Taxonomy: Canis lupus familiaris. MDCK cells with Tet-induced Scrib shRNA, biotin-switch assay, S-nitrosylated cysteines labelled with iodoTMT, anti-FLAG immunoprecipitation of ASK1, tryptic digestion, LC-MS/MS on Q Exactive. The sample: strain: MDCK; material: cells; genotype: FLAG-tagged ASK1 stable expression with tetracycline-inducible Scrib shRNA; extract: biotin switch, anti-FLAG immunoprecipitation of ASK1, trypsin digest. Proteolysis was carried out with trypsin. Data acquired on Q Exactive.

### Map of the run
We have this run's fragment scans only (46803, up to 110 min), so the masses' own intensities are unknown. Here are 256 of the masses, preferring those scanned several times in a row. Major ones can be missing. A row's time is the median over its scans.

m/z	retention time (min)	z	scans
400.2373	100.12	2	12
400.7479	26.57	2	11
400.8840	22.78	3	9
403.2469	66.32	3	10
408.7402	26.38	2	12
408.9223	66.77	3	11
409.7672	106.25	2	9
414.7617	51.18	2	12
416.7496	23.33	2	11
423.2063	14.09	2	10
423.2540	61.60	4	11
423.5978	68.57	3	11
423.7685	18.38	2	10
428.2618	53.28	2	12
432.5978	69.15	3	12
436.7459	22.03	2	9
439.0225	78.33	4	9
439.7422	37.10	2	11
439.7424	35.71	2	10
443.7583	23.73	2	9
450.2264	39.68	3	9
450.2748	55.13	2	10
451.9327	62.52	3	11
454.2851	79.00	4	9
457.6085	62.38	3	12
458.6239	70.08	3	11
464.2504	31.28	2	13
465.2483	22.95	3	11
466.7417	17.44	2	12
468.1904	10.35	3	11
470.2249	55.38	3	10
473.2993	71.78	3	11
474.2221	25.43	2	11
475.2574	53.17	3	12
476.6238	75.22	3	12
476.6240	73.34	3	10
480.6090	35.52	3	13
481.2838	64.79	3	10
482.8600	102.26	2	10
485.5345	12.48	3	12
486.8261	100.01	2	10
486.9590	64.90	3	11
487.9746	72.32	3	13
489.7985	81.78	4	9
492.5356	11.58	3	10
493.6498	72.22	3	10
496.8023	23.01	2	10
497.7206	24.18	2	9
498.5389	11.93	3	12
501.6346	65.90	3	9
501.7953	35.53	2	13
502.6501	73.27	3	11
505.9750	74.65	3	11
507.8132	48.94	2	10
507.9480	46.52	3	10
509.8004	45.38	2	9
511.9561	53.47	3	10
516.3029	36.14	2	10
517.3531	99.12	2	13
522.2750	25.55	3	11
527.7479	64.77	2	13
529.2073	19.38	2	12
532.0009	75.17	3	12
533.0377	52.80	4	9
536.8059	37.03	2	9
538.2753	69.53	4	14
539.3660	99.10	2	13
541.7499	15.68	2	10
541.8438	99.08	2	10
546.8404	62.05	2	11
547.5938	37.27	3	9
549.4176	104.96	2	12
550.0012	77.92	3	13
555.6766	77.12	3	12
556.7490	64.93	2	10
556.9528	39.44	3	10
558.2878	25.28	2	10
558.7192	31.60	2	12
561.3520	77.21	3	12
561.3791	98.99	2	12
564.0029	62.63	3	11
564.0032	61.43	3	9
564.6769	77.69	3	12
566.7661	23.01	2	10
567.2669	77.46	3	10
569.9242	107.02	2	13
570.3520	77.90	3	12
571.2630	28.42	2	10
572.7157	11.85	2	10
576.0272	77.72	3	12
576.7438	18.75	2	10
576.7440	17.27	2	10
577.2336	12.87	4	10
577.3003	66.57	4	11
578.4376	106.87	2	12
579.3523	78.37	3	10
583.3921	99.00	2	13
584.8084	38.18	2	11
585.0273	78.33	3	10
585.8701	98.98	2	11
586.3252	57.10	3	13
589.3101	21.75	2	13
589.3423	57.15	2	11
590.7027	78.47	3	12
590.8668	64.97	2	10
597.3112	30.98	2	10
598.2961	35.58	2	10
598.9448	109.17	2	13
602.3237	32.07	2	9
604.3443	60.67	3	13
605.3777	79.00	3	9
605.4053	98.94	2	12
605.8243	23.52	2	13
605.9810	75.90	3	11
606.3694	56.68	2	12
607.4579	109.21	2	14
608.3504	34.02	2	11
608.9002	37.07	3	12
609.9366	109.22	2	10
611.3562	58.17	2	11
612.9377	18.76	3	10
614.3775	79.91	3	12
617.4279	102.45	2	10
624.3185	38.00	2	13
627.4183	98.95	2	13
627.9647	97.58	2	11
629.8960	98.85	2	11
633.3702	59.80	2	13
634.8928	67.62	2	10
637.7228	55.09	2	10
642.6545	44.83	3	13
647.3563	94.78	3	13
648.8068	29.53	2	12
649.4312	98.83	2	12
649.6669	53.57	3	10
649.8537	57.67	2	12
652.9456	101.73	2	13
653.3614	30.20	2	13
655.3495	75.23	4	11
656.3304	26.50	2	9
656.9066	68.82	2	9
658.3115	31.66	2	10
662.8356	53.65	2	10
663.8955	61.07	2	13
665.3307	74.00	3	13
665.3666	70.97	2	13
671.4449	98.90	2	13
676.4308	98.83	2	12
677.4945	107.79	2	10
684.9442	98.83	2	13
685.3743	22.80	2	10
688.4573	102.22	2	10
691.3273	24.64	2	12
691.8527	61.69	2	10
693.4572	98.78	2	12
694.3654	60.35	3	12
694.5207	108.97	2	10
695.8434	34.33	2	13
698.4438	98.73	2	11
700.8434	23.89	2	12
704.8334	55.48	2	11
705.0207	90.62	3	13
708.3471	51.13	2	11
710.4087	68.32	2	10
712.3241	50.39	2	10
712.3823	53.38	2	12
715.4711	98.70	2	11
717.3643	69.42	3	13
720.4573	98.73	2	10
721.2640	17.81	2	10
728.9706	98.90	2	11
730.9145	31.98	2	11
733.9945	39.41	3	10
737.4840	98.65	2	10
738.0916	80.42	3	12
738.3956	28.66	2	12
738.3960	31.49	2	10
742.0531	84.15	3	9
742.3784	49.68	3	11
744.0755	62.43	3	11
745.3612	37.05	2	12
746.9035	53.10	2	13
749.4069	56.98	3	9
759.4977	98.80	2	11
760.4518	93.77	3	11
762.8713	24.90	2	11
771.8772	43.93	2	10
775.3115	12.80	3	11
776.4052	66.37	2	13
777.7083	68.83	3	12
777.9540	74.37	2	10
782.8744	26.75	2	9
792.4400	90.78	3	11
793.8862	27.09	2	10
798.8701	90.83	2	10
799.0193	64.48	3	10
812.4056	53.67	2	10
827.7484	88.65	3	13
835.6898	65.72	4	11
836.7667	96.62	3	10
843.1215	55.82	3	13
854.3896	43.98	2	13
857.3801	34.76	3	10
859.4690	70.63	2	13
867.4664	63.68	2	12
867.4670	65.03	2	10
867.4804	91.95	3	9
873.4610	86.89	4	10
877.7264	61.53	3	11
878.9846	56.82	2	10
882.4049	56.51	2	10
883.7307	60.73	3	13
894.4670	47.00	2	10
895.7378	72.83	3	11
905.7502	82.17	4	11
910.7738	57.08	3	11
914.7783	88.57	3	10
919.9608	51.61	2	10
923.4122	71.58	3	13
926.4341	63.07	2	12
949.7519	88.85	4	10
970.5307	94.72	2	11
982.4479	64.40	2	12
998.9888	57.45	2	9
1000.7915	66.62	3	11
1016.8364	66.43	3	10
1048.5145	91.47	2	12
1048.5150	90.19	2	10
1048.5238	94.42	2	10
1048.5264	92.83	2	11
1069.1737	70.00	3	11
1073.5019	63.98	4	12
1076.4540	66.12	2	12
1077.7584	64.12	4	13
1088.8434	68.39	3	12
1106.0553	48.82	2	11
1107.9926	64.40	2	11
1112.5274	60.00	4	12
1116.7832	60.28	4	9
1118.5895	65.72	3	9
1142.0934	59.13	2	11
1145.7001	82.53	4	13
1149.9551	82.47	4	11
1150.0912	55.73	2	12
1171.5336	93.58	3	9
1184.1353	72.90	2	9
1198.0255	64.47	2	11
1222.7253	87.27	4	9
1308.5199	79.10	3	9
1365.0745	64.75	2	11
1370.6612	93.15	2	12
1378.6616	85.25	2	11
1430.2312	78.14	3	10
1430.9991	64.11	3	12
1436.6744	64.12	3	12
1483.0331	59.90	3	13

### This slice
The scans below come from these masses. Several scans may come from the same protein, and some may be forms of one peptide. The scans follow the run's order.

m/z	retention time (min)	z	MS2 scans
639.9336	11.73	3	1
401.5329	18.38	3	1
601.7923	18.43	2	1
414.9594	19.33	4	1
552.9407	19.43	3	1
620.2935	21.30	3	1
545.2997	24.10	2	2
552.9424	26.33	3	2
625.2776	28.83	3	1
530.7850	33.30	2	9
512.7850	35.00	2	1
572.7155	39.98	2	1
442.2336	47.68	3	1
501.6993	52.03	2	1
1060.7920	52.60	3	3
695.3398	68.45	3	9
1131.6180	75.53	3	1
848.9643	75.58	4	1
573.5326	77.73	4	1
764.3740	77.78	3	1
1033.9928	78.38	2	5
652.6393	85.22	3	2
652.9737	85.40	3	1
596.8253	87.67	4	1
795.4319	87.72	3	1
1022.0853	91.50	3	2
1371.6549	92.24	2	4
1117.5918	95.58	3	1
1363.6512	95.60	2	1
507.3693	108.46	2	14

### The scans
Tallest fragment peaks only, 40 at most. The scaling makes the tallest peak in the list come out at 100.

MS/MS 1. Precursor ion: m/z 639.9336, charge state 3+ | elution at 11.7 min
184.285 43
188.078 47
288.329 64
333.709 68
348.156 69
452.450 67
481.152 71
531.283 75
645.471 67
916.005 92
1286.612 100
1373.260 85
What each peak is: nothing assigned
Best candidate: none found

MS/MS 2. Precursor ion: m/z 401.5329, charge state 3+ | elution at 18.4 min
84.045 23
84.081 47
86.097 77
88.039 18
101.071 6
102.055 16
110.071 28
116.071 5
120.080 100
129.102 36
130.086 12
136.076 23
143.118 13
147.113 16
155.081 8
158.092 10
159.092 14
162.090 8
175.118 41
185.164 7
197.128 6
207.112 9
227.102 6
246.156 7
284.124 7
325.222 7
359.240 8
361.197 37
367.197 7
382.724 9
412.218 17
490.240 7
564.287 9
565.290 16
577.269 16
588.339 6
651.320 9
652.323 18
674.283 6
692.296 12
What each peak is:
- 175.118: y1 +R
- 361.197: y2 +W
- 490.240: y3 +E
- 577.269: y4 +S
- 692.296: y5 +D
- 412.218: b4
- 158.092: y1-NH3
- 674.283: y5-H2O
- 284.124: GPE internal
- 84.045: imm(E-H2O)
- 84.081: imm(K-NH3)
- 88.039: imm(D)
- 102.055: imm(E)
- 159.092: imm(W)
Best candidate: KGPEVDSEWR [0.99]
Source protein: Eukaryotic translation initiation factor 3 subunit A (EIF3A, A0A8C0Z702)

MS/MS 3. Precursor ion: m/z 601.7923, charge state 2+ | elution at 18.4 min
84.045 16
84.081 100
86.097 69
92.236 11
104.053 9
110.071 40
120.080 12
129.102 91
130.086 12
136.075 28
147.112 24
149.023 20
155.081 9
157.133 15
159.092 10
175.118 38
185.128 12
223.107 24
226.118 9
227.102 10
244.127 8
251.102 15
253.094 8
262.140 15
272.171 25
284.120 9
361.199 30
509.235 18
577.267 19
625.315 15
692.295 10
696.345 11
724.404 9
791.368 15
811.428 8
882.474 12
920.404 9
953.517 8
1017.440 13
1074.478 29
Same neutral mass as scan 2, at another charge and at about the same time. The peaks in common include that scan's y1, y2, y4 and y5.
What each peak is:
- 175.118: y1 +R
- 361.199: y2 +W
- 577.267: y4 +SE
- 692.295: y5 +D
- 791.368: y6 +V
- 920.404: y7 +E
- 1017.440: y8 +P
- 509.235: y8²⁺
- 1074.478: y9 +G
- 84.045: imm(E-H2O)
- 84.081: imm(K-NH3)
- 159.092: imm(W)
Best candidate: KGPEVDSEWR [0.99]
Source protein: Eukaryotic translation initiation factor 3 subunit A (EIF3A, A0A8C0Z702)

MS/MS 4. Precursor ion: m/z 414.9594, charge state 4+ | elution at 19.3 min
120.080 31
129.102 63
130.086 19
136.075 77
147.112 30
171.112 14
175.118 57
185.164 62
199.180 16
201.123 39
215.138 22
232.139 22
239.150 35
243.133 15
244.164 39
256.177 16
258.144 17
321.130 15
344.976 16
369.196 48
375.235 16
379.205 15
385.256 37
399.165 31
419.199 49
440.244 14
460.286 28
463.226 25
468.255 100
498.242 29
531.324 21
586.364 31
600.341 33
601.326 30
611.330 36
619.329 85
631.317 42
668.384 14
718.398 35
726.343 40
What each peak is:
- 175.118: y1 +R
- 232.139: y2 +G
- 369.196: y3 +H
- 498.242: y4 +E
- 611.330: y5 +L
- 726.343: y6 +D
- 463.226: y8²⁺ +AQ
- 256.177: b2 +VR
- 468.255: b4 +PD
- 631.317: b5 +Y
- 419.199: y7-NH3²⁺
- 239.150: b2-NH3
- 120.080: b2-NH3²⁺
- 215.138: LE-CO internal
- 243.133: LE internal
- 136.075: imm(Y)
Best candidate: VRPDYTAQDLEHGR [0.99]
Source protein: Mitochondrial ribosomal protein S34 (A0A8C0PQN9)

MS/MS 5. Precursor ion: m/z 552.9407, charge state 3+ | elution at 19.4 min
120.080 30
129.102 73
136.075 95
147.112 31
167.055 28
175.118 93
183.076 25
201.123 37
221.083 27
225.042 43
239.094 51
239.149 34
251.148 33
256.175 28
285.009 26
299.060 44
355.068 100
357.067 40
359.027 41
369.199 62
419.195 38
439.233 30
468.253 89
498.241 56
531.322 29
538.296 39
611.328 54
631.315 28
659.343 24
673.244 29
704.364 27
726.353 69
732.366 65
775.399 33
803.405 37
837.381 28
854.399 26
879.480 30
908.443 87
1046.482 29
Same neutral mass as scan 4, in a different charge state and at about the same time. The peaks in common include scan 4's b2, b4, b5, y1, y3, y4, y5 and y6.
What each peak is:
- 175.118: y1 +R
- 369.199: y3 +HG
- 498.241: y4 +E
- 611.328: y5 +L
- 726.353: y6 +D
- 854.399: y7 +Q
- 256.175: b2 +VR
- 468.253: b4 +PD
- 631.315: b5 +Y
- 732.366: b6 +T
- 803.405: b7 +A
- 1046.482: b9 +QD
- 837.381: y7-NH3
- 419.195: y7-NH3²⁺
- 239.149: b2-NH3
- 120.080: b2-NH3²⁺
- 136.075: imm(Y)
Best candidate: VRPDYTAQDLEHGR [0.99]
Source protein: Mitochondrial ribosomal protein S34 (A0A8C0PQN9)

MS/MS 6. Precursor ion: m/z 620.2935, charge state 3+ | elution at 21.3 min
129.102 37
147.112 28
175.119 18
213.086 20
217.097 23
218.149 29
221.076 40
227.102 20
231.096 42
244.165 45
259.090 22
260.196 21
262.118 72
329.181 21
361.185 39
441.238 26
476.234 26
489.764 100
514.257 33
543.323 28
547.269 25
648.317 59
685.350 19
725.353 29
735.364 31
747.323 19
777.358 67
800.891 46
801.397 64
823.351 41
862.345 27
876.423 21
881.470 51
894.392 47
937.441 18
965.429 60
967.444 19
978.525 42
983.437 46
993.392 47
What each peak is:
- 147.112: y1 +K
- 218.149: y2 +A
- 476.234: y4 +EE
- 547.269: y5 +A
- 648.317: y6 +T
- 777.358: y7 +E
- 876.423: y8 +V
- 800.891: y15²⁺
- 259.090: b2 +EE
- 983.437: b9
- 129.102: y1-H2O
- 329.181: y3-H2O
- 823.351: b7-H2O
- 894.392: b8-H2O
- 965.429: b9-H2O
- 231.096: a2
- 801.397: y15²⁺ iso1
Best candidate: EEPVRDDAAVETAEEAK [0.99]
Source protein: Biogenesis of lysosomal organelles complex 1 subunit 2 (BLOC1S2, A0A8P0TL94)

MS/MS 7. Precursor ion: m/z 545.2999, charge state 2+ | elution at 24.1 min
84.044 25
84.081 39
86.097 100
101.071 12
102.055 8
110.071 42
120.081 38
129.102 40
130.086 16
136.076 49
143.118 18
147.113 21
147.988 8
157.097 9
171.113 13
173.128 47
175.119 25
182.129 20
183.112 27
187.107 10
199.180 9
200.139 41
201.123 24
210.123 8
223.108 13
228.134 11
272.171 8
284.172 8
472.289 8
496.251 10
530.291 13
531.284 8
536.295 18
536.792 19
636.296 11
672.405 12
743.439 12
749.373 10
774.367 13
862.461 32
What each peak is:
- 147.113: y1 +K
- 636.296: y5
- 749.373: y6 +I
- 862.461: y7 +L
- 228.134: b2 +QV
- 129.102: y1-H2O
- 130.086: y1-NH3
- 210.123: b2-H2O
- 101.071: a1
- 200.139: a2
- 536.295: parent-H2O²⁺
- 536.792: parent-NH3²⁺
- 84.044: imm(Q-NH3)
- 84.081: imm(K-NH3)
- 86.097: imm(L/I)
Best candidate: QVLIRPC[+45.9877]SK [0.90]
Source protein: Small ribosomal subunit protein uS8 (RPS15A, A0A8C0NMC7)

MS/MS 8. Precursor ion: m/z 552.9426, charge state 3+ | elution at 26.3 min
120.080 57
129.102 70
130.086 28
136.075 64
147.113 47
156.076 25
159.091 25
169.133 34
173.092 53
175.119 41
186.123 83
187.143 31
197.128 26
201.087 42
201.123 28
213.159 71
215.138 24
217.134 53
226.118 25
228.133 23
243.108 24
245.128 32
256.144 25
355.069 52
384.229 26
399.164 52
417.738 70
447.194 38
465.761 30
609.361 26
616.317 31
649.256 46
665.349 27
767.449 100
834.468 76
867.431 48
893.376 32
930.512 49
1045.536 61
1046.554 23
What each peak is:
- 147.113: y1 +K
- 767.449: y7
- 384.229: y7²⁺
- 930.512: y8 +Y
- 465.761: y8²⁺
- 1045.536: y9 +D
- 616.317: y10²⁺ +W
- 201.087: b2 +AE
- 129.102: y1-H2O
- 130.086: y1-NH3
- 201.123: y2-NH3
- 173.092: a2
- 399.164: PWD internal
- 136.075: imm(Y)
- 159.091: imm(W)
Best candidate: AEQPWDYPARPQAK [0.90]
Source protein: Mitochondrial ribosomal protein S34 (A0A8C0PQN9)

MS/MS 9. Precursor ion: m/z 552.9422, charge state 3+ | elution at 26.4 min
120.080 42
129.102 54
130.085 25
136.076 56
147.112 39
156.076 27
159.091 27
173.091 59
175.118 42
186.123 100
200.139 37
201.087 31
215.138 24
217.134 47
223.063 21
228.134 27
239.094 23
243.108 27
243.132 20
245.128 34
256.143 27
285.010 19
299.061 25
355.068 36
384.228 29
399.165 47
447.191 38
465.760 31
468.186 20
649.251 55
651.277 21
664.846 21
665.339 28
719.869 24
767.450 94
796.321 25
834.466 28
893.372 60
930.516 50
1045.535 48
The same precursor as scan 8 and at about the same time. Shared peaks include that scan's b2, y1, y7, y7²⁺, y8, y8²⁺ and y9.
What each peak is:
- 147.112: y1 +K
- 767.450: y7
- 384.228: y7²⁺
- 930.516: y8 +Y
- 465.760: y8²⁺
- 1045.535: y9 +D
- 664.846: y11²⁺ +PW
- 201.087: b2 +AE
- 129.102: y1-H2O
- 130.085: y1-NH3
- 200.139: y2-H2O
- 719.869: y12-H2O²⁺
- 173.091: a2
- 399.165: PWD internal
- 136.076: imm(Y)
- 159.091: imm(W)
Best candidate: AEQPWDYPARPQAK [0.90]
Source protein: Mitochondrial ribosomal protein S34 (A0A8C0PQN9)

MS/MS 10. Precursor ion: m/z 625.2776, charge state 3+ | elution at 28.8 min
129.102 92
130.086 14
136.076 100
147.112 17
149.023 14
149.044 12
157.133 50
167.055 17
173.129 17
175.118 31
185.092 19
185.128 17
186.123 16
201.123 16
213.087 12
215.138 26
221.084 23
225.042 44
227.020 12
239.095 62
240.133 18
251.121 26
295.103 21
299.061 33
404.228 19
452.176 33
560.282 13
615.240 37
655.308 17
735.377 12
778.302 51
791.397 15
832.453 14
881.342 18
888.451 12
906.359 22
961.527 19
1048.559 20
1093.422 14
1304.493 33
What each peak is:
- 175.118: y1 +R
- 452.176: y3 +C[+45.9877]Q
- 615.240: y4 +Y
- 778.302: y5 +Y
- 906.359: y6 +Q
- 1304.493: y10
- 185.128: b2 +AL
- 157.133: a2
- 136.076: imm(Y)
Best candidate: ALEQKPDDAQYYC[+45.9877]QR [0.90]
Source protein: Protein SGT1 homolog (SUGT1, A0A8I3ND03)

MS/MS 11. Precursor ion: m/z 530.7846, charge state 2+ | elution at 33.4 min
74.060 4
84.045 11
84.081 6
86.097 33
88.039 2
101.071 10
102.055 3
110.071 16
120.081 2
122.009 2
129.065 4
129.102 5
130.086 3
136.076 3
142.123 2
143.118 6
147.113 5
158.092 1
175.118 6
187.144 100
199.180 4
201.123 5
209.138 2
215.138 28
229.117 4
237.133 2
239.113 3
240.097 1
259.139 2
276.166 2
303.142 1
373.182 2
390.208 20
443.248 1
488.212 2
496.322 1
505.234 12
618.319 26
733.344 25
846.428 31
What each peak is:
- 175.118: y1 +R
- 276.166: y2 +T
- 390.208: y3 +N
- 505.234: y4 +D
- 618.319: y5 +I
- 733.344: y6 +D
- 846.428: y7 +L
- 215.138: b2 +TL
- 443.248: b4 +LD
- 158.092: y1-NH3
- 259.139: y2-NH3
- 373.182: y3-NH3
- 488.212: y4-NH3
- 74.060: a1
- 187.144: a2
- 201.123: LD-CO internal
- 229.117: LD internal
- 86.097: imm(L/I)
- 88.039: imm(D)
Best candidate: TLLDIDNTR [0.95]
Source protein: Keratin, type I cytoskeletal 9 (KRT9, P35527, Homo sapiens) (or a close relative), a common contaminant

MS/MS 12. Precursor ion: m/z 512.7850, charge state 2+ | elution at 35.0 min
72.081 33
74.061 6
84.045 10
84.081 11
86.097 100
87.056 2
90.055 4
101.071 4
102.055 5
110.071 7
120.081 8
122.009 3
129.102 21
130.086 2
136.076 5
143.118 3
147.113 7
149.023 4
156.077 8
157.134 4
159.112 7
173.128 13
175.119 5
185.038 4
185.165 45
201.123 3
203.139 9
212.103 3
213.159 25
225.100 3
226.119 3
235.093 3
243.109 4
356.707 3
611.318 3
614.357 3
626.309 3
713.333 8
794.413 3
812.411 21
What each peak is: nothing assigned
Best candidate: unknown

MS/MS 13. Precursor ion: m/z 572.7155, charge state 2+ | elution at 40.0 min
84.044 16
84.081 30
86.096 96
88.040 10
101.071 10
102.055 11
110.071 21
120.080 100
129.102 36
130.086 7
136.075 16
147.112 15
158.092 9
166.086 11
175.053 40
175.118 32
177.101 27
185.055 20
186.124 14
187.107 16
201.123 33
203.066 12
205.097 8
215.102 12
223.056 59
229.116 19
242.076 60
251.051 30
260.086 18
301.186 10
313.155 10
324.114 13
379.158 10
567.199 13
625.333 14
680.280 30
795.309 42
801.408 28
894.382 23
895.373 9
What each peak is:
- 175.118: y1 +R
- 324.114: y2 +C[+45.9877]
- 567.199: y4 +NE
- 680.280: y5 +I
- 795.309: y6 +D
- 894.382: y7 +V
- 251.051: b2 +TC[+45.9877]
- 158.092: y1-NH3
- 223.056: a2
- 84.044: imm(E-H2O)
- 86.096: imm(L/I)
- 88.040: imm(D)
- 102.055: imm(E)
Best candidate: TC[+45.9877]VDINEC[+45.9877]R [0.90]
Source protein: Fibulin-1 (FBLN1, A0A8C0S2L7)

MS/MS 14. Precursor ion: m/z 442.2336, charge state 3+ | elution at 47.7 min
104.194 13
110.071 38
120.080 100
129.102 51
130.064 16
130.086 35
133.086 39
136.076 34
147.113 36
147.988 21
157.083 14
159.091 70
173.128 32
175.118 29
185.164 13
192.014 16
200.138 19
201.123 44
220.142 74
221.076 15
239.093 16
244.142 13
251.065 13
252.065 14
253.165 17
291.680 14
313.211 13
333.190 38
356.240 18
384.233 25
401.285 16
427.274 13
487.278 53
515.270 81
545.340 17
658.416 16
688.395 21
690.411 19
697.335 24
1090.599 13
What each peak is: nothing assigned
Best candidate: unidentified

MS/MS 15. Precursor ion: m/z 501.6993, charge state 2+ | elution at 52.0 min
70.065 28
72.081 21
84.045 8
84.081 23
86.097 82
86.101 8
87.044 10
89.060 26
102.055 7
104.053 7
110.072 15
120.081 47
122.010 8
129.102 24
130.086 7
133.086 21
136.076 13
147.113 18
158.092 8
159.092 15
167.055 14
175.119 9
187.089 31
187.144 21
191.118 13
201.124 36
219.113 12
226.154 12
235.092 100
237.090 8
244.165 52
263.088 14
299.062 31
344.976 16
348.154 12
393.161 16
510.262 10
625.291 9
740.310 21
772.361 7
What each peak is:
- 147.113: y1 +K
- 244.165: y2 +P
- 393.161: y3 +C[+45.9877]
- 740.310: y6 +AFE
- 263.088: b2 +C[+45.9877]L
- 129.102: y1-H2O
- 130.086: y1-NH3
- 226.154: y2-H2O
- 122.010: a1
- 235.092: a2
- 191.118: AF-CO internal
- 219.113: AF internal
- 348.154: AFE internal
- 70.065: imm(P)
- 84.045: imm(E-H2O)
- 84.081: imm(K-NH3)
- 86.097: imm(L/I)
- 102.055: imm(E)
- 120.081: imm(F)
Best candidate: C[+45.9877]LAFEC[+45.9877]PK [0.90]
Source protein: Fibulin-1 (FBLN1, A0A8C0S2L7)

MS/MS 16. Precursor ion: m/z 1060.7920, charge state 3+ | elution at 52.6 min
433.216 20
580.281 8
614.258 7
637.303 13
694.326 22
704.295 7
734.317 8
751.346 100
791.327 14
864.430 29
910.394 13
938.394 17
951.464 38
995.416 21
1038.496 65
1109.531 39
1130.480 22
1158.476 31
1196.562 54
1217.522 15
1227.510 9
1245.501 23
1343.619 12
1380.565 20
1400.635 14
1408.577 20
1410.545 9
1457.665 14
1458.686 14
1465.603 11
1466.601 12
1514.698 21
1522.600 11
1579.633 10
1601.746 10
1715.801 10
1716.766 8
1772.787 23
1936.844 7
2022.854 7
What each peak is:
- 433.216: y5
- 580.281: y6 +F
- 637.303: y7 +G
- 694.326: y8 +G
- 751.346: y9 +G
- 864.430: y10 +L
- 951.464: y11 +S
- 1038.496: y12 +S
- 1109.531: y13 +A
- 1196.562: y14 +S
- 1343.619: y15 +F
- 1400.635: y16 +G
- 1457.665: y17 +G
- 1514.698: y18 +G
- 1601.746: y19 +S
- 1772.787: y22 +GGG
- 2022.854: y24 +SY
- 704.295: b8
- 791.327: b9 +S
- 938.394: b10 +F
- 995.416: b11 +G
- 1158.476: b12 +Y
- 1245.501: b13 +S
- 1408.577: b14 +Y
- 1465.603: b15 +G
- 1522.600: b16 +G
- 1579.633: b17 +G
- 734.317: y9-NH3
- 1227.510: b13-H2O
- 614.258: b13-H2O²⁺
- 910.394: a10
- 1130.480: a12
- 1217.522: a13
- 1466.601: b15 iso1
Best candidate: VC[+45.9877]GR[+14.0157]GGGGSFGYSYGGGSGGGFSASSLGGGFGGGSR [0.35]
Source protein: Keratin, type I cytoskeletal 9 (KRT9, P35527, Homo sapiens) (or a close relative), a common contaminant, if the peptide is right

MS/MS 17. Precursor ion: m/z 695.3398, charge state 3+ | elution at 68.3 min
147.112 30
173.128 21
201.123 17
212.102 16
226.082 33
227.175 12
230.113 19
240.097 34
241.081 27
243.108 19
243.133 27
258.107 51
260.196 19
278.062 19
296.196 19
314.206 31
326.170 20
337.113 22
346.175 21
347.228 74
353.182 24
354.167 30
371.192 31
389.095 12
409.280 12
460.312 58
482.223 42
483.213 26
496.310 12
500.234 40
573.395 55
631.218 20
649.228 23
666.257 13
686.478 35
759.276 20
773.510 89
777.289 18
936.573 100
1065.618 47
What each peak is:
- 147.112: y1 +K
- 260.196: y2 +I
- 347.228: y3 +S
- 460.312: y4 +L
- 573.395: y5 +L
- 686.478: y6 +L
- 773.510: y7 +S
- 936.573: y8 +Y
- 1065.618: y9 +E
- 258.107: b2 +QE
- 371.192: b3 +I
- 500.234: b4 +E
- 649.228: b5 +C[+45.9877]
- 777.289: b6 +Q
- 240.097: b2-H2O
- 241.081: b2-NH3
- 353.182: b3-H2O
- 354.167: b3-NH3
- 482.223: b4-H2O
- 631.218: b5-H2O
- 759.276: b6-H2O
- 230.113: a2
- 173.128: SL-CO internal
- 201.123: SL internal
- 227.175: LL internal
- 243.108: QN internal
- 243.133: EI internal
- 278.062: C[+45.9877]Q internal
- 296.196: SLL-H2O internal
- 314.206: SLL internal
Best candidate: QEIEC[+45.9877]QNQEYSLLLSIK [0.90]
Source protein: Keratin, type I cytoskeletal 9 (KRT9, P35527, Homo sapiens) (or a close relative), a common contaminant

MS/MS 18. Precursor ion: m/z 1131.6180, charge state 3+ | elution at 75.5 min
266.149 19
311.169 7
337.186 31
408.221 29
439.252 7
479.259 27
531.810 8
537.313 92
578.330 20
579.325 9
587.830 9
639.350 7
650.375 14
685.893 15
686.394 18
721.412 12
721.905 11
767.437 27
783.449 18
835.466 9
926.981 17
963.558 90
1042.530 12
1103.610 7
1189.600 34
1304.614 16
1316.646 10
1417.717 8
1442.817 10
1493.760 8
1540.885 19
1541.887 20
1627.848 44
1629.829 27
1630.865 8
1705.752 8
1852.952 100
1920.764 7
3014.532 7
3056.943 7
What each peak is:
- 537.313: y5
- 783.449: y7 +FV
- 1042.530: y10 +GSD
- 1189.600: y11 +F
- 1304.614: y12 +D
- 1417.717: y13 +L
- 1627.848: y15 +PL
- 1852.952: y18 +PGA
- 926.981: y18²⁺
- 767.437: b9
- 963.558: b11 +PV
- 650.375: b15²⁺
- 685.893: b16²⁺ +A
- 721.412: b17²⁺ +A
- 1540.885: b18 +V
- 408.221: b5-NH3
- 266.149: PPA internal
- 311.169: PAAA internal
- 337.186: PPAA internal
- 439.252: PLLD internal
- 479.259: PPAAAA internal
- 686.394: b16²⁺ iso1
- 1541.887: b18 iso1
Best candidate: KPAAGLSAAPVPPAAAAVPGAPLLDFGSDFVPPAPR [0.90]
Source protein: Reticulon (RTN4, A0A8C0T863)

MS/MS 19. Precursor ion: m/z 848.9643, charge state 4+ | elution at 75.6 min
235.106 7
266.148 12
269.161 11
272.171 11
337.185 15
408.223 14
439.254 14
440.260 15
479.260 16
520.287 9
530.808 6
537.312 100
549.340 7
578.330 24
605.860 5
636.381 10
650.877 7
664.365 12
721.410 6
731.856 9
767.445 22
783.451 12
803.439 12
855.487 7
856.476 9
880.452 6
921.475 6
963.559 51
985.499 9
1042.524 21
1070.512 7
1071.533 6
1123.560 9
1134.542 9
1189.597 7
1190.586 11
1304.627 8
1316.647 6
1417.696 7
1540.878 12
The same neutral mass as scan 18, in a different charge state and at about the same time. Shared peaks include scan 18's b17²⁺, b18, y5, y7, y10, y11, y12 and y13.
What each peak is:
- 272.171: y2 +PR
- 440.260: y4 +PA
- 537.312: y5 +P
- 269.161: y5²⁺
- 636.381: y6 +V
- 783.451: y7 +F
- 985.499: y9 +SD
- 1042.524: y10 +G
- 1189.597: y11 +F
- 1304.627: y12 +D
- 1417.696: y13 +L
- 767.445: b9
- 963.559: b11 +PV
- 530.808: b12²⁺ +P
- 721.410: b17²⁺
- 1540.878: b18 +V
- 520.287: y5-NH3
- 880.452: y8-H2O
- 408.223: b5-NH3
- 266.148: PPA internal
- 337.185: PPAA internal
- 439.254: PLLD internal
- 479.260: PPAAAA internal
- 549.340: PGAPLL internal
Best candidate: KPAAGLSAAPVPPAAAAVPGAPLLDFGSDFVPPAPR [0.90]
Source protein: Reticulon (RTN4, A0A8C0T863)

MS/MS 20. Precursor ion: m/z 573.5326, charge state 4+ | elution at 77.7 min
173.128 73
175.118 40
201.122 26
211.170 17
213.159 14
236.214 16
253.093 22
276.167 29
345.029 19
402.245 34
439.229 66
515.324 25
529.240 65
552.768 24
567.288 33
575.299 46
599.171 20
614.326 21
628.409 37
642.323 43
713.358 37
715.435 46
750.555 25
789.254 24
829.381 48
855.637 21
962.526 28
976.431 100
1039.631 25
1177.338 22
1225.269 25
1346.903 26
What each peak is:
- 175.118: y1 +R
- 276.167: y2 +T
- 439.229: y3 +Y
- 567.288: y4 +Q
- 976.431: y7 +FC[+45.9877]L
- 552.768: y8²⁺ +K
- 529.240: b4
- 642.323: b5 +I
- 713.358: b6 +A
- 614.326: a5
- 253.093: HD internal
Best candidate: LYHDIAQQAFKFC[+45.9877]LQYTR [0.90]
Source protein: Eukaryotic translation initiation factor 3 subunit A (EIF3A, A0A8C0Z702)

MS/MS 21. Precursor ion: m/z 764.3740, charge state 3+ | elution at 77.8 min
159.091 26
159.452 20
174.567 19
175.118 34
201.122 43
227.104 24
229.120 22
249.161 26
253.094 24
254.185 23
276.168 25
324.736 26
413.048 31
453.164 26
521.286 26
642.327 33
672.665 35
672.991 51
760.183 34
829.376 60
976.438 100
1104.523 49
The same neutral mass as scan 20, at another charge and at about the same time. Shared peaks include that scan's b5, y1, y2 and y7.
What each peak is:
- 175.118: y1 +R
- 276.168: y2 +T
- 829.376: y6
- 976.438: y7 +F
- 1104.523: y8 +K
- 642.327: b5
- 249.161: a2
- 201.122: DI-CO internal
- 229.120: DI internal
- 253.094: HD internal
Best candidate: LYHDIAQQAFKFC[+45.9877]LQYTR [0.90]
Source protein: Eukaryotic translation initiation factor 3 subunit A (EIF3A, A0A8C0Z702)

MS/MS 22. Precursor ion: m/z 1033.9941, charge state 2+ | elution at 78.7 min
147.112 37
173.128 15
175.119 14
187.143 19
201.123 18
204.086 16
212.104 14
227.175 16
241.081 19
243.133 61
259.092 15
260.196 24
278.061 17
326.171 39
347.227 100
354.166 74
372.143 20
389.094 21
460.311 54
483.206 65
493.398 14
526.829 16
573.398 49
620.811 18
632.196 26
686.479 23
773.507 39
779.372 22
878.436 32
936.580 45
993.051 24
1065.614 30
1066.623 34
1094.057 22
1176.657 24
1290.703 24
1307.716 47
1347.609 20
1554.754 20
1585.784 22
Compared with scan 17, the neutral mass is about 17.02 Da lighter. Shared peaks include scan 17's y2, y3, y4, y5, y6, y7, y8 and y9. Shifted by that mass: scan 17's b2 to 241.081, b3 to 354.166, b4 to 483.206, b5 to 632.196.
What each peak is:
- 147.112: y1 +K
- 260.196: y2 +I
- 347.227: y3 +S
- 460.311: y4 +L
- 573.398: y5 +L
- 686.479: y6 +L
- 773.507: y7 +S
- 936.580: y8 +Y
- 1065.614: y9 +E
- 1307.716: y11 +NQ
- 241.081: b2 +[-17.0265]-QE
- 354.166: b3 +I
- 483.206: b4 +E
- 632.196: b5 +C[+45.9877]
- 1176.657: y10-NH3
- 1290.703: y11-NH3
- 326.171: a3
- 173.128: SL-CO internal
- 201.123: SL internal
- 227.175: LL internal
- 243.133: EI internal
- 278.061: C[+45.9877]Q internal
- 1066.623: y9 iso1
Best candidate: [-17.0265]-QEIEC[+45.9877]QNQEYSLLLSIK [0.90]
Source protein: Keratin, type I cytoskeletal 9 (KRT9, P35527, Homo sapiens) (or a close relative), a common contaminant

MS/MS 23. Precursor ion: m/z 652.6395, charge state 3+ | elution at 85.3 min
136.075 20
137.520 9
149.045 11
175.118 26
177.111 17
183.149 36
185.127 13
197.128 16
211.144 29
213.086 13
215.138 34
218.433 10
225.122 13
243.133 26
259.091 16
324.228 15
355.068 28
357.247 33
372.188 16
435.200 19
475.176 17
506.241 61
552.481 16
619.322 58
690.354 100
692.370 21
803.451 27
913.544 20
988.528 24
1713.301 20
What each peak is:
- 175.118: y1 +R
- 435.200: y3 +ME
- 506.241: y4 +A
- 619.322: y5 +L
- 690.354: y6 +A
- 803.451: y7 +L
- 988.528: y9 +NA
- 259.091: b2 +EE
- 185.127: AL internal
Best candidate: EEC[+45.9877]LQFTANALALAMER [0.90]
Source protein: Proteasome subunit beta (PSMB6, A0A8C0MYP5)

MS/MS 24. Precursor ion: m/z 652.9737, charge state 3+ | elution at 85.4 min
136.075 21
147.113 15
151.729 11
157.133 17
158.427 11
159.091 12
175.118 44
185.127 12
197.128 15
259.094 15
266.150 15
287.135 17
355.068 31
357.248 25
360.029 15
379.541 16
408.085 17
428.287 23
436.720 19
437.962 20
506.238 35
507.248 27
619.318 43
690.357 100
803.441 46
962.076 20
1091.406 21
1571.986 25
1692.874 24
What each peak is:
- 175.118: y1 +R
- 506.238: y4 +AME
- 619.318: y5 +L
- 690.357: y6 +A
- 803.441: y7 +L
- 259.094: b2 +EE
- 408.085: b3 +C[+45.9877]
- 287.135: y2-NH3
- 157.133: AL-CO internal
- 185.127: AL internal
Best candidate: EEC[+45.9877]LQFTANALALAMER isolated at M+1 [0.90]
Source protein: Proteasome subunit beta (PSMB6, A0A8C0MYP5)

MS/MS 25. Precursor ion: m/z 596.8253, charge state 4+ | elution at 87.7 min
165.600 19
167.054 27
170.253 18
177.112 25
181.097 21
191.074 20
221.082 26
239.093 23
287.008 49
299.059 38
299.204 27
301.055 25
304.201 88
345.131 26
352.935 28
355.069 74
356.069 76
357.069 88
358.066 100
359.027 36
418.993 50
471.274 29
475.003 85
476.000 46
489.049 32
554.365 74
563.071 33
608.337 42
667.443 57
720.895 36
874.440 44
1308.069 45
What each peak is:
- 608.337: y6
- 874.440: y8 +HE
- 720.895: y14²⁺
- 299.204: b3 +KGL
- 554.365: b6 +IAA
- 667.443: b7 +I
Best candidate: KGLIAAIC[+45.9877]AGPTALLAHEIGFGSK [0.90]
Source protein: Parkinson disease protein 7 homolog (PARK7, A0A8C0MWN2)

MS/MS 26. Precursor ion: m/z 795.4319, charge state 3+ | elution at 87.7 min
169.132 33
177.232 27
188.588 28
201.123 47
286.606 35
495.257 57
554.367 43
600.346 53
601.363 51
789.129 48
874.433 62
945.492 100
What each peak is:
- 495.257: y5
- 874.433: y8 +HEI
- 945.492: y9 +A
- 554.367: b6
Best candidate: KGLIAAIC[+45.9877]AGPTALLAHEIGFGSK [0.60]
Source protein: Parkinson disease protein 7 homolog (PARK7, A0A8C0MWN2), if the peptide is right

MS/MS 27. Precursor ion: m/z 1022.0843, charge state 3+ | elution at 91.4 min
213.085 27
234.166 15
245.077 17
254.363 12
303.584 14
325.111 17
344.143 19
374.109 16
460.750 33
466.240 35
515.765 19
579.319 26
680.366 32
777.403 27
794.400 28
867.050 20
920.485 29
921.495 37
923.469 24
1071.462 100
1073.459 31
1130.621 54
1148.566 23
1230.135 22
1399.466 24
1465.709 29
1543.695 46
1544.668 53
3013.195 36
What each peak is:
- 466.240: y4
- 579.319: y5 +L
- 680.366: y6 +T
- 1071.462: y9 +C[+45.9877]QN
- 1543.695: y13
- 344.143: b3 +DID
Best candidate: DIDEC[+45.9877]ESGIHNC[+45.9877]LPDFIC[+45.9877]QNTLGSFR [0.60]
Source protein: Fibulin-1 (FBLN1, A0A8C0S2L7), if the peptide is right

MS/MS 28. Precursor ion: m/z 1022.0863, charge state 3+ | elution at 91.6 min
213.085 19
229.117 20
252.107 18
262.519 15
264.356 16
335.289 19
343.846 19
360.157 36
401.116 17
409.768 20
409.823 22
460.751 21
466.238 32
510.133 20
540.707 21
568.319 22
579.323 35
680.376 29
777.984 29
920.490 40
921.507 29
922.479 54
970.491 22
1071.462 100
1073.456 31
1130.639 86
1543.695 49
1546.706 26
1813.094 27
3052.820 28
What each peak is:
- 466.238: y4
- 579.323: y5 +L
- 680.376: y6 +T
- 922.479: y8 +QN
- 1071.462: y9 +C[+45.9877]
- 1543.695: y13
- 229.117: b2 +DI
Best candidate: DIDEC[+45.9877]ESGIHNC[+45.9877]LPDFIC[+45.9877]QNTLGSFR [0.90]
Source protein: Fibulin-1 (FBLN1, A0A8C0S2L7)

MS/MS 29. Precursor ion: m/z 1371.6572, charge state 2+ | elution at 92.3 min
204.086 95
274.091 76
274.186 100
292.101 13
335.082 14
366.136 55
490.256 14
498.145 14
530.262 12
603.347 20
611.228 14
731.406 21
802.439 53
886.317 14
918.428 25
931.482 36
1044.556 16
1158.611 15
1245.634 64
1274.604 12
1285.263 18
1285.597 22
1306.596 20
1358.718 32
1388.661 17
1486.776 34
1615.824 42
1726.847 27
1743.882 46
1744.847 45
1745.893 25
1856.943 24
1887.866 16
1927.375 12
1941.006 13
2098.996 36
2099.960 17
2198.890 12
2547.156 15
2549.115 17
What each peak is:
- 274.186: y2 +VR
- 490.256: y4 +TD
- 603.347: y5 +I
- 731.406: y6 +Q
- 802.439: y7 +A
- 931.482: y8 +E
- 1044.556: y9 +L
- 1158.611: y10 +N
- 1245.634: y11 +S
- 1358.718: y12 +I
- 1486.776: y13 +Q
- 1615.824: y14 +E
- 1743.882: y15 +Q
- 1856.943: y16 +I
- 498.145: b4
- 611.228: b5 +L
- 886.317: b7 +QM[+15.9949]
- 1726.847: y15-NH3
- 335.082: C[+45.9877]GQ internal
Best candidate: YC[+45.9877]GQLQM[+15.9949]IQEQISNLEAQITDVR [0.90]
Source protein: Keratin, type I cytoskeletal 9 (KRT9, P35527, Homo sapiens) (or a close relative), a common contaminant

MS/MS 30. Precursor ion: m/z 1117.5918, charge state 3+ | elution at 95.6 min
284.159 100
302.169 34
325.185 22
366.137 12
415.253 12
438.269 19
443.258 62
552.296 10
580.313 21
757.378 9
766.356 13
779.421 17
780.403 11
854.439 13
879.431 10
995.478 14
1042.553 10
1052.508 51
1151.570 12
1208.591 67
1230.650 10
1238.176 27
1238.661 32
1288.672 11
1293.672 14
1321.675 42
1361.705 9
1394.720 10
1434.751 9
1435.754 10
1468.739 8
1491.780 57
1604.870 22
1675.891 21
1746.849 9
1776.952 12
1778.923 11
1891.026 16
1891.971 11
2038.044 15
What each peak is:
- 443.258: y4
- 580.313: y5 +H
- 779.421: y7 +AQ
- 995.478: y9 +SE
- 1052.508: y10 +G
- 1151.570: y11 +V
- 1208.591: y12 +G
- 1321.675: y13 +L
- 1434.751: y14 +L
- 1491.780: y15 +G
- 1604.870: y16 +L
- 1675.891: y17 +A
- 1776.952: y18 +T
- 1891.026: y19 +N
- 2038.044: y20 +F
- 1238.176: y24²⁺
- 1288.672: y25²⁺ +T
- 1468.739: y29²⁺
- 302.169: b3 +STL
- 415.253: b4 +I
- 1746.849: b17
- 284.159: b3-H2O
- 757.378: b8-H2O
- 325.185: PIN internal
- 438.269: PINL internal
- 1435.754: y14 iso1
Best candidate: STLITDGSTPINLFNTALGLLGVGSEAQHPAQK [0.99]
Source protein: Major vault protein (MVP, A0A8C0SNT7)

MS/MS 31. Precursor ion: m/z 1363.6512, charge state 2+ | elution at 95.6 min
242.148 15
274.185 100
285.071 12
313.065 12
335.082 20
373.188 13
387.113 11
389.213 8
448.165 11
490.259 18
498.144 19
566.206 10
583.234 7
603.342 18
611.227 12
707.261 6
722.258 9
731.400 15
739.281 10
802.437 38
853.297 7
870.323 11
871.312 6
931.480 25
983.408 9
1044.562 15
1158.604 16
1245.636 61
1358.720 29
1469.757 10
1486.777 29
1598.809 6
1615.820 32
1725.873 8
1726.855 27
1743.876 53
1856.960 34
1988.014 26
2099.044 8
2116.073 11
Against scan 29, this peptide measures about 16.01 Da lighter. The peaks in common include that scan's y9, y10, y11, y12, y13, y14, y15 and y16. Shifted by that mass: scan 29's b7 to 870.323.
What each peak is:
- 274.185: y2 +VR
- 389.213: y3 +D
- 490.259: y4 +T
- 603.342: y5 +I
- 731.400: y6 +Q
- 802.437: y7 +A
- 931.480: y8 +E
- 1044.562: y9 +L
- 1158.604: y10 +N
- 1245.636: y11 +S
- 1358.720: y12 +I
- 1486.777: y13 +Q
- 1615.820: y14 +E
- 1743.876: y15 +Q
- 1856.960: y16 +I
- 1988.014: y17 +M
- 2116.073: y18 +Q
- 313.065: b2 +YC[+45.9877]
- 498.144: b4 +GQ
- 611.227: b5 +L
- 739.281: b6 +Q
- 870.323: b7 +M
- 983.408: b8 +I
- 1469.757: y13-NH3
- 1725.873: y15-H2O
- 1726.855: y15-NH3
- 2099.044: y18-NH3
- 722.258: b6-NH3
- 853.297: b7-NH3
- 285.071: a2
- 583.234: a5
- 242.148: QL internal
- 335.082: C[+45.9877]GQ internal
- 373.188: LQM internal
- 448.165: C[+45.9877]GQL internal
Best candidate: YC[+45.9877]GQLQMIQEQISNLEAQITDVR [0.90]
Source protein: Keratin, type I cytoskeletal 9 (KRT9, P35527, Homo sapiens) (or a close relative), a common contaminant

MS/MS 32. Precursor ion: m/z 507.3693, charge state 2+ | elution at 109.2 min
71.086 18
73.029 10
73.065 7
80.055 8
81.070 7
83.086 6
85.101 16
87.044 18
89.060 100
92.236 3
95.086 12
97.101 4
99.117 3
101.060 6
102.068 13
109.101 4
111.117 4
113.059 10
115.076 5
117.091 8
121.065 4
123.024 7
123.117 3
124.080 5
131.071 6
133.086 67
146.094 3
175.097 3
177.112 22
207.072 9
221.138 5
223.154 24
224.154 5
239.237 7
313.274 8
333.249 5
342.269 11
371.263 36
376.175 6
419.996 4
What each peak is: nothing assigned
Best candidate: not identified

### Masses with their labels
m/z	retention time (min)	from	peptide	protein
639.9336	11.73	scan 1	unlabelled	-
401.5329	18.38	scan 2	KGPEVDSEWR	EIF3A
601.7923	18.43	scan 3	KGPEVDSEWR	EIF3A
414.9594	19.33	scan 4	VRPDYTAQDLEHGR	Mitochondrial ribosomal protein S34 (A0A8C0PQN9)
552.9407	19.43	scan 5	VRPDYTAQDLEHGR	Mitochondrial ribosomal protein S34 (A0A8C0PQN9)
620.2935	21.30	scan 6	EEPVRDDAAVETAEEAK	BLOC1S2
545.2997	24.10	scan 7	QVLIRPC[+45.9877]SK	RPS15A
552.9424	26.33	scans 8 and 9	AEQPWDYPARPQAK	Mitochondrial ribosomal protein S34 (A0A8C0PQN9)
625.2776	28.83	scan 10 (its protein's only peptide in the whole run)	ALEQKPDDAQYYC[+45.9877]QR	SUGT1 (rests on one peptide)
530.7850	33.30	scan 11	TLLDIDNTR	KRT9 of Homo sapiens (or a close relative), a contaminant
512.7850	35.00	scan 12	unlabelled	-
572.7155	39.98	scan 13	TC[+45.9877]VDINEC[+45.9877]R	FBLN1
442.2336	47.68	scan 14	unlabelled	-
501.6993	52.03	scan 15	C[+45.9877]LAFEC[+45.9877]PK	FBLN1
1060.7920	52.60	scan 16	VC[+45.9877]GR[+14.0157]GGGGSFGYSYGGGSGGGFSASSLGGGFGGGSR (only a guess)	KRT9 of Homo sapiens (or a close relative), a contaminant, if the peptide is right
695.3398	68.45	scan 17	QEIEC[+45.9877]QNQEYSLLLSIK	KRT9 of Homo sapiens (or a close relative), a contaminant
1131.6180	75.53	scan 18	KPAAGLSAAPVPPAAAAVPGAPLLDFGSDFVPPAPR	RTN4
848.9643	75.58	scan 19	KPAAGLSAAPVPPAAAAVPGAPLLDFGSDFVPPAPR	RTN4
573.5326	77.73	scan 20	LYHDIAQQAFKFC[+45.9877]LQYTR	EIF3A
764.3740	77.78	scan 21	LYHDIAQQAFKFC[+45.9877]LQYTR	EIF3A
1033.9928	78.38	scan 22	[-17.0265]-QEIEC[+45.9877]QNQEYSLLLSIK	KRT9 of Homo sapiens (or a close relative), a contaminant
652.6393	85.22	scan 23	EEC[+45.9877]LQFTANALALAMER	PSMB6
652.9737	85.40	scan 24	EEC[+45.9877]LQFTANALALAMER isolated at M+1	PSMB6
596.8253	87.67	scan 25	KGLIAAIC[+45.9877]AGPTALLAHEIGFGSK	PARK7
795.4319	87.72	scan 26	KGLIAAIC[+45.9877]AGPTALLAHEIGFGSK (uncertain)	PARK7, if the peptide is right
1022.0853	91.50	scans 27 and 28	DIDEC[+45.9877]ESGIHNC[+45.9877]LPDFIC[+45.9877]QNTLGSFR	FBLN1
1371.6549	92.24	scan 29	YC[+45.9877]GQLQM[+15.9949]IQEQISNLEAQITDVR	KRT9 of Homo sapiens (or a close relative), a contaminant
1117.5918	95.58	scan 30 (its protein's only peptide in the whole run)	STLITDGSTPINLFNTALGLLGVGSEAQHPAQK	MVP (rests on one peptide)
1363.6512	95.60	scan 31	YC[+45.9877]GQLQMIQEQISNLEAQITDVR	KRT9 of Homo sapiens (or a close relative), a contaminant
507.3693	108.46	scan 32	unlabelled	-

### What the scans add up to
- Scans 2, 3, 20 and 21: 2 peptides of Eukaryotic translation initiation factor 3 subunit A (EIF3A, A0A8C0Z702). These scans cover residues 173-190 and 901-910 of its 1350 residues.
- Scans 4, 5, 8 and 9: 2 peptides of Mitochondrial ribosomal protein S34 (A0A8C0PQN9). These scans cover residues 100-113 and 203-216 of its 222 residues.
- Scans 11, 17, 22, 29 and 31: 3 peptides of Keratin, type I cytoskeletal 9 (KRT9, P35527, Homo sapiens), a common contaminant. These scans cover residues 225-233 and 405-444 of its 623 residues. Scan 16 may belong here too.
- Scans 13, 15 and 28: 3 peptides of Fibulin-1 (FBLN1, A0A8C0S2L7). These scans cover residues 316-341, 450-458 and 605-612 of its 737 residues. Scan 27 may belong here too.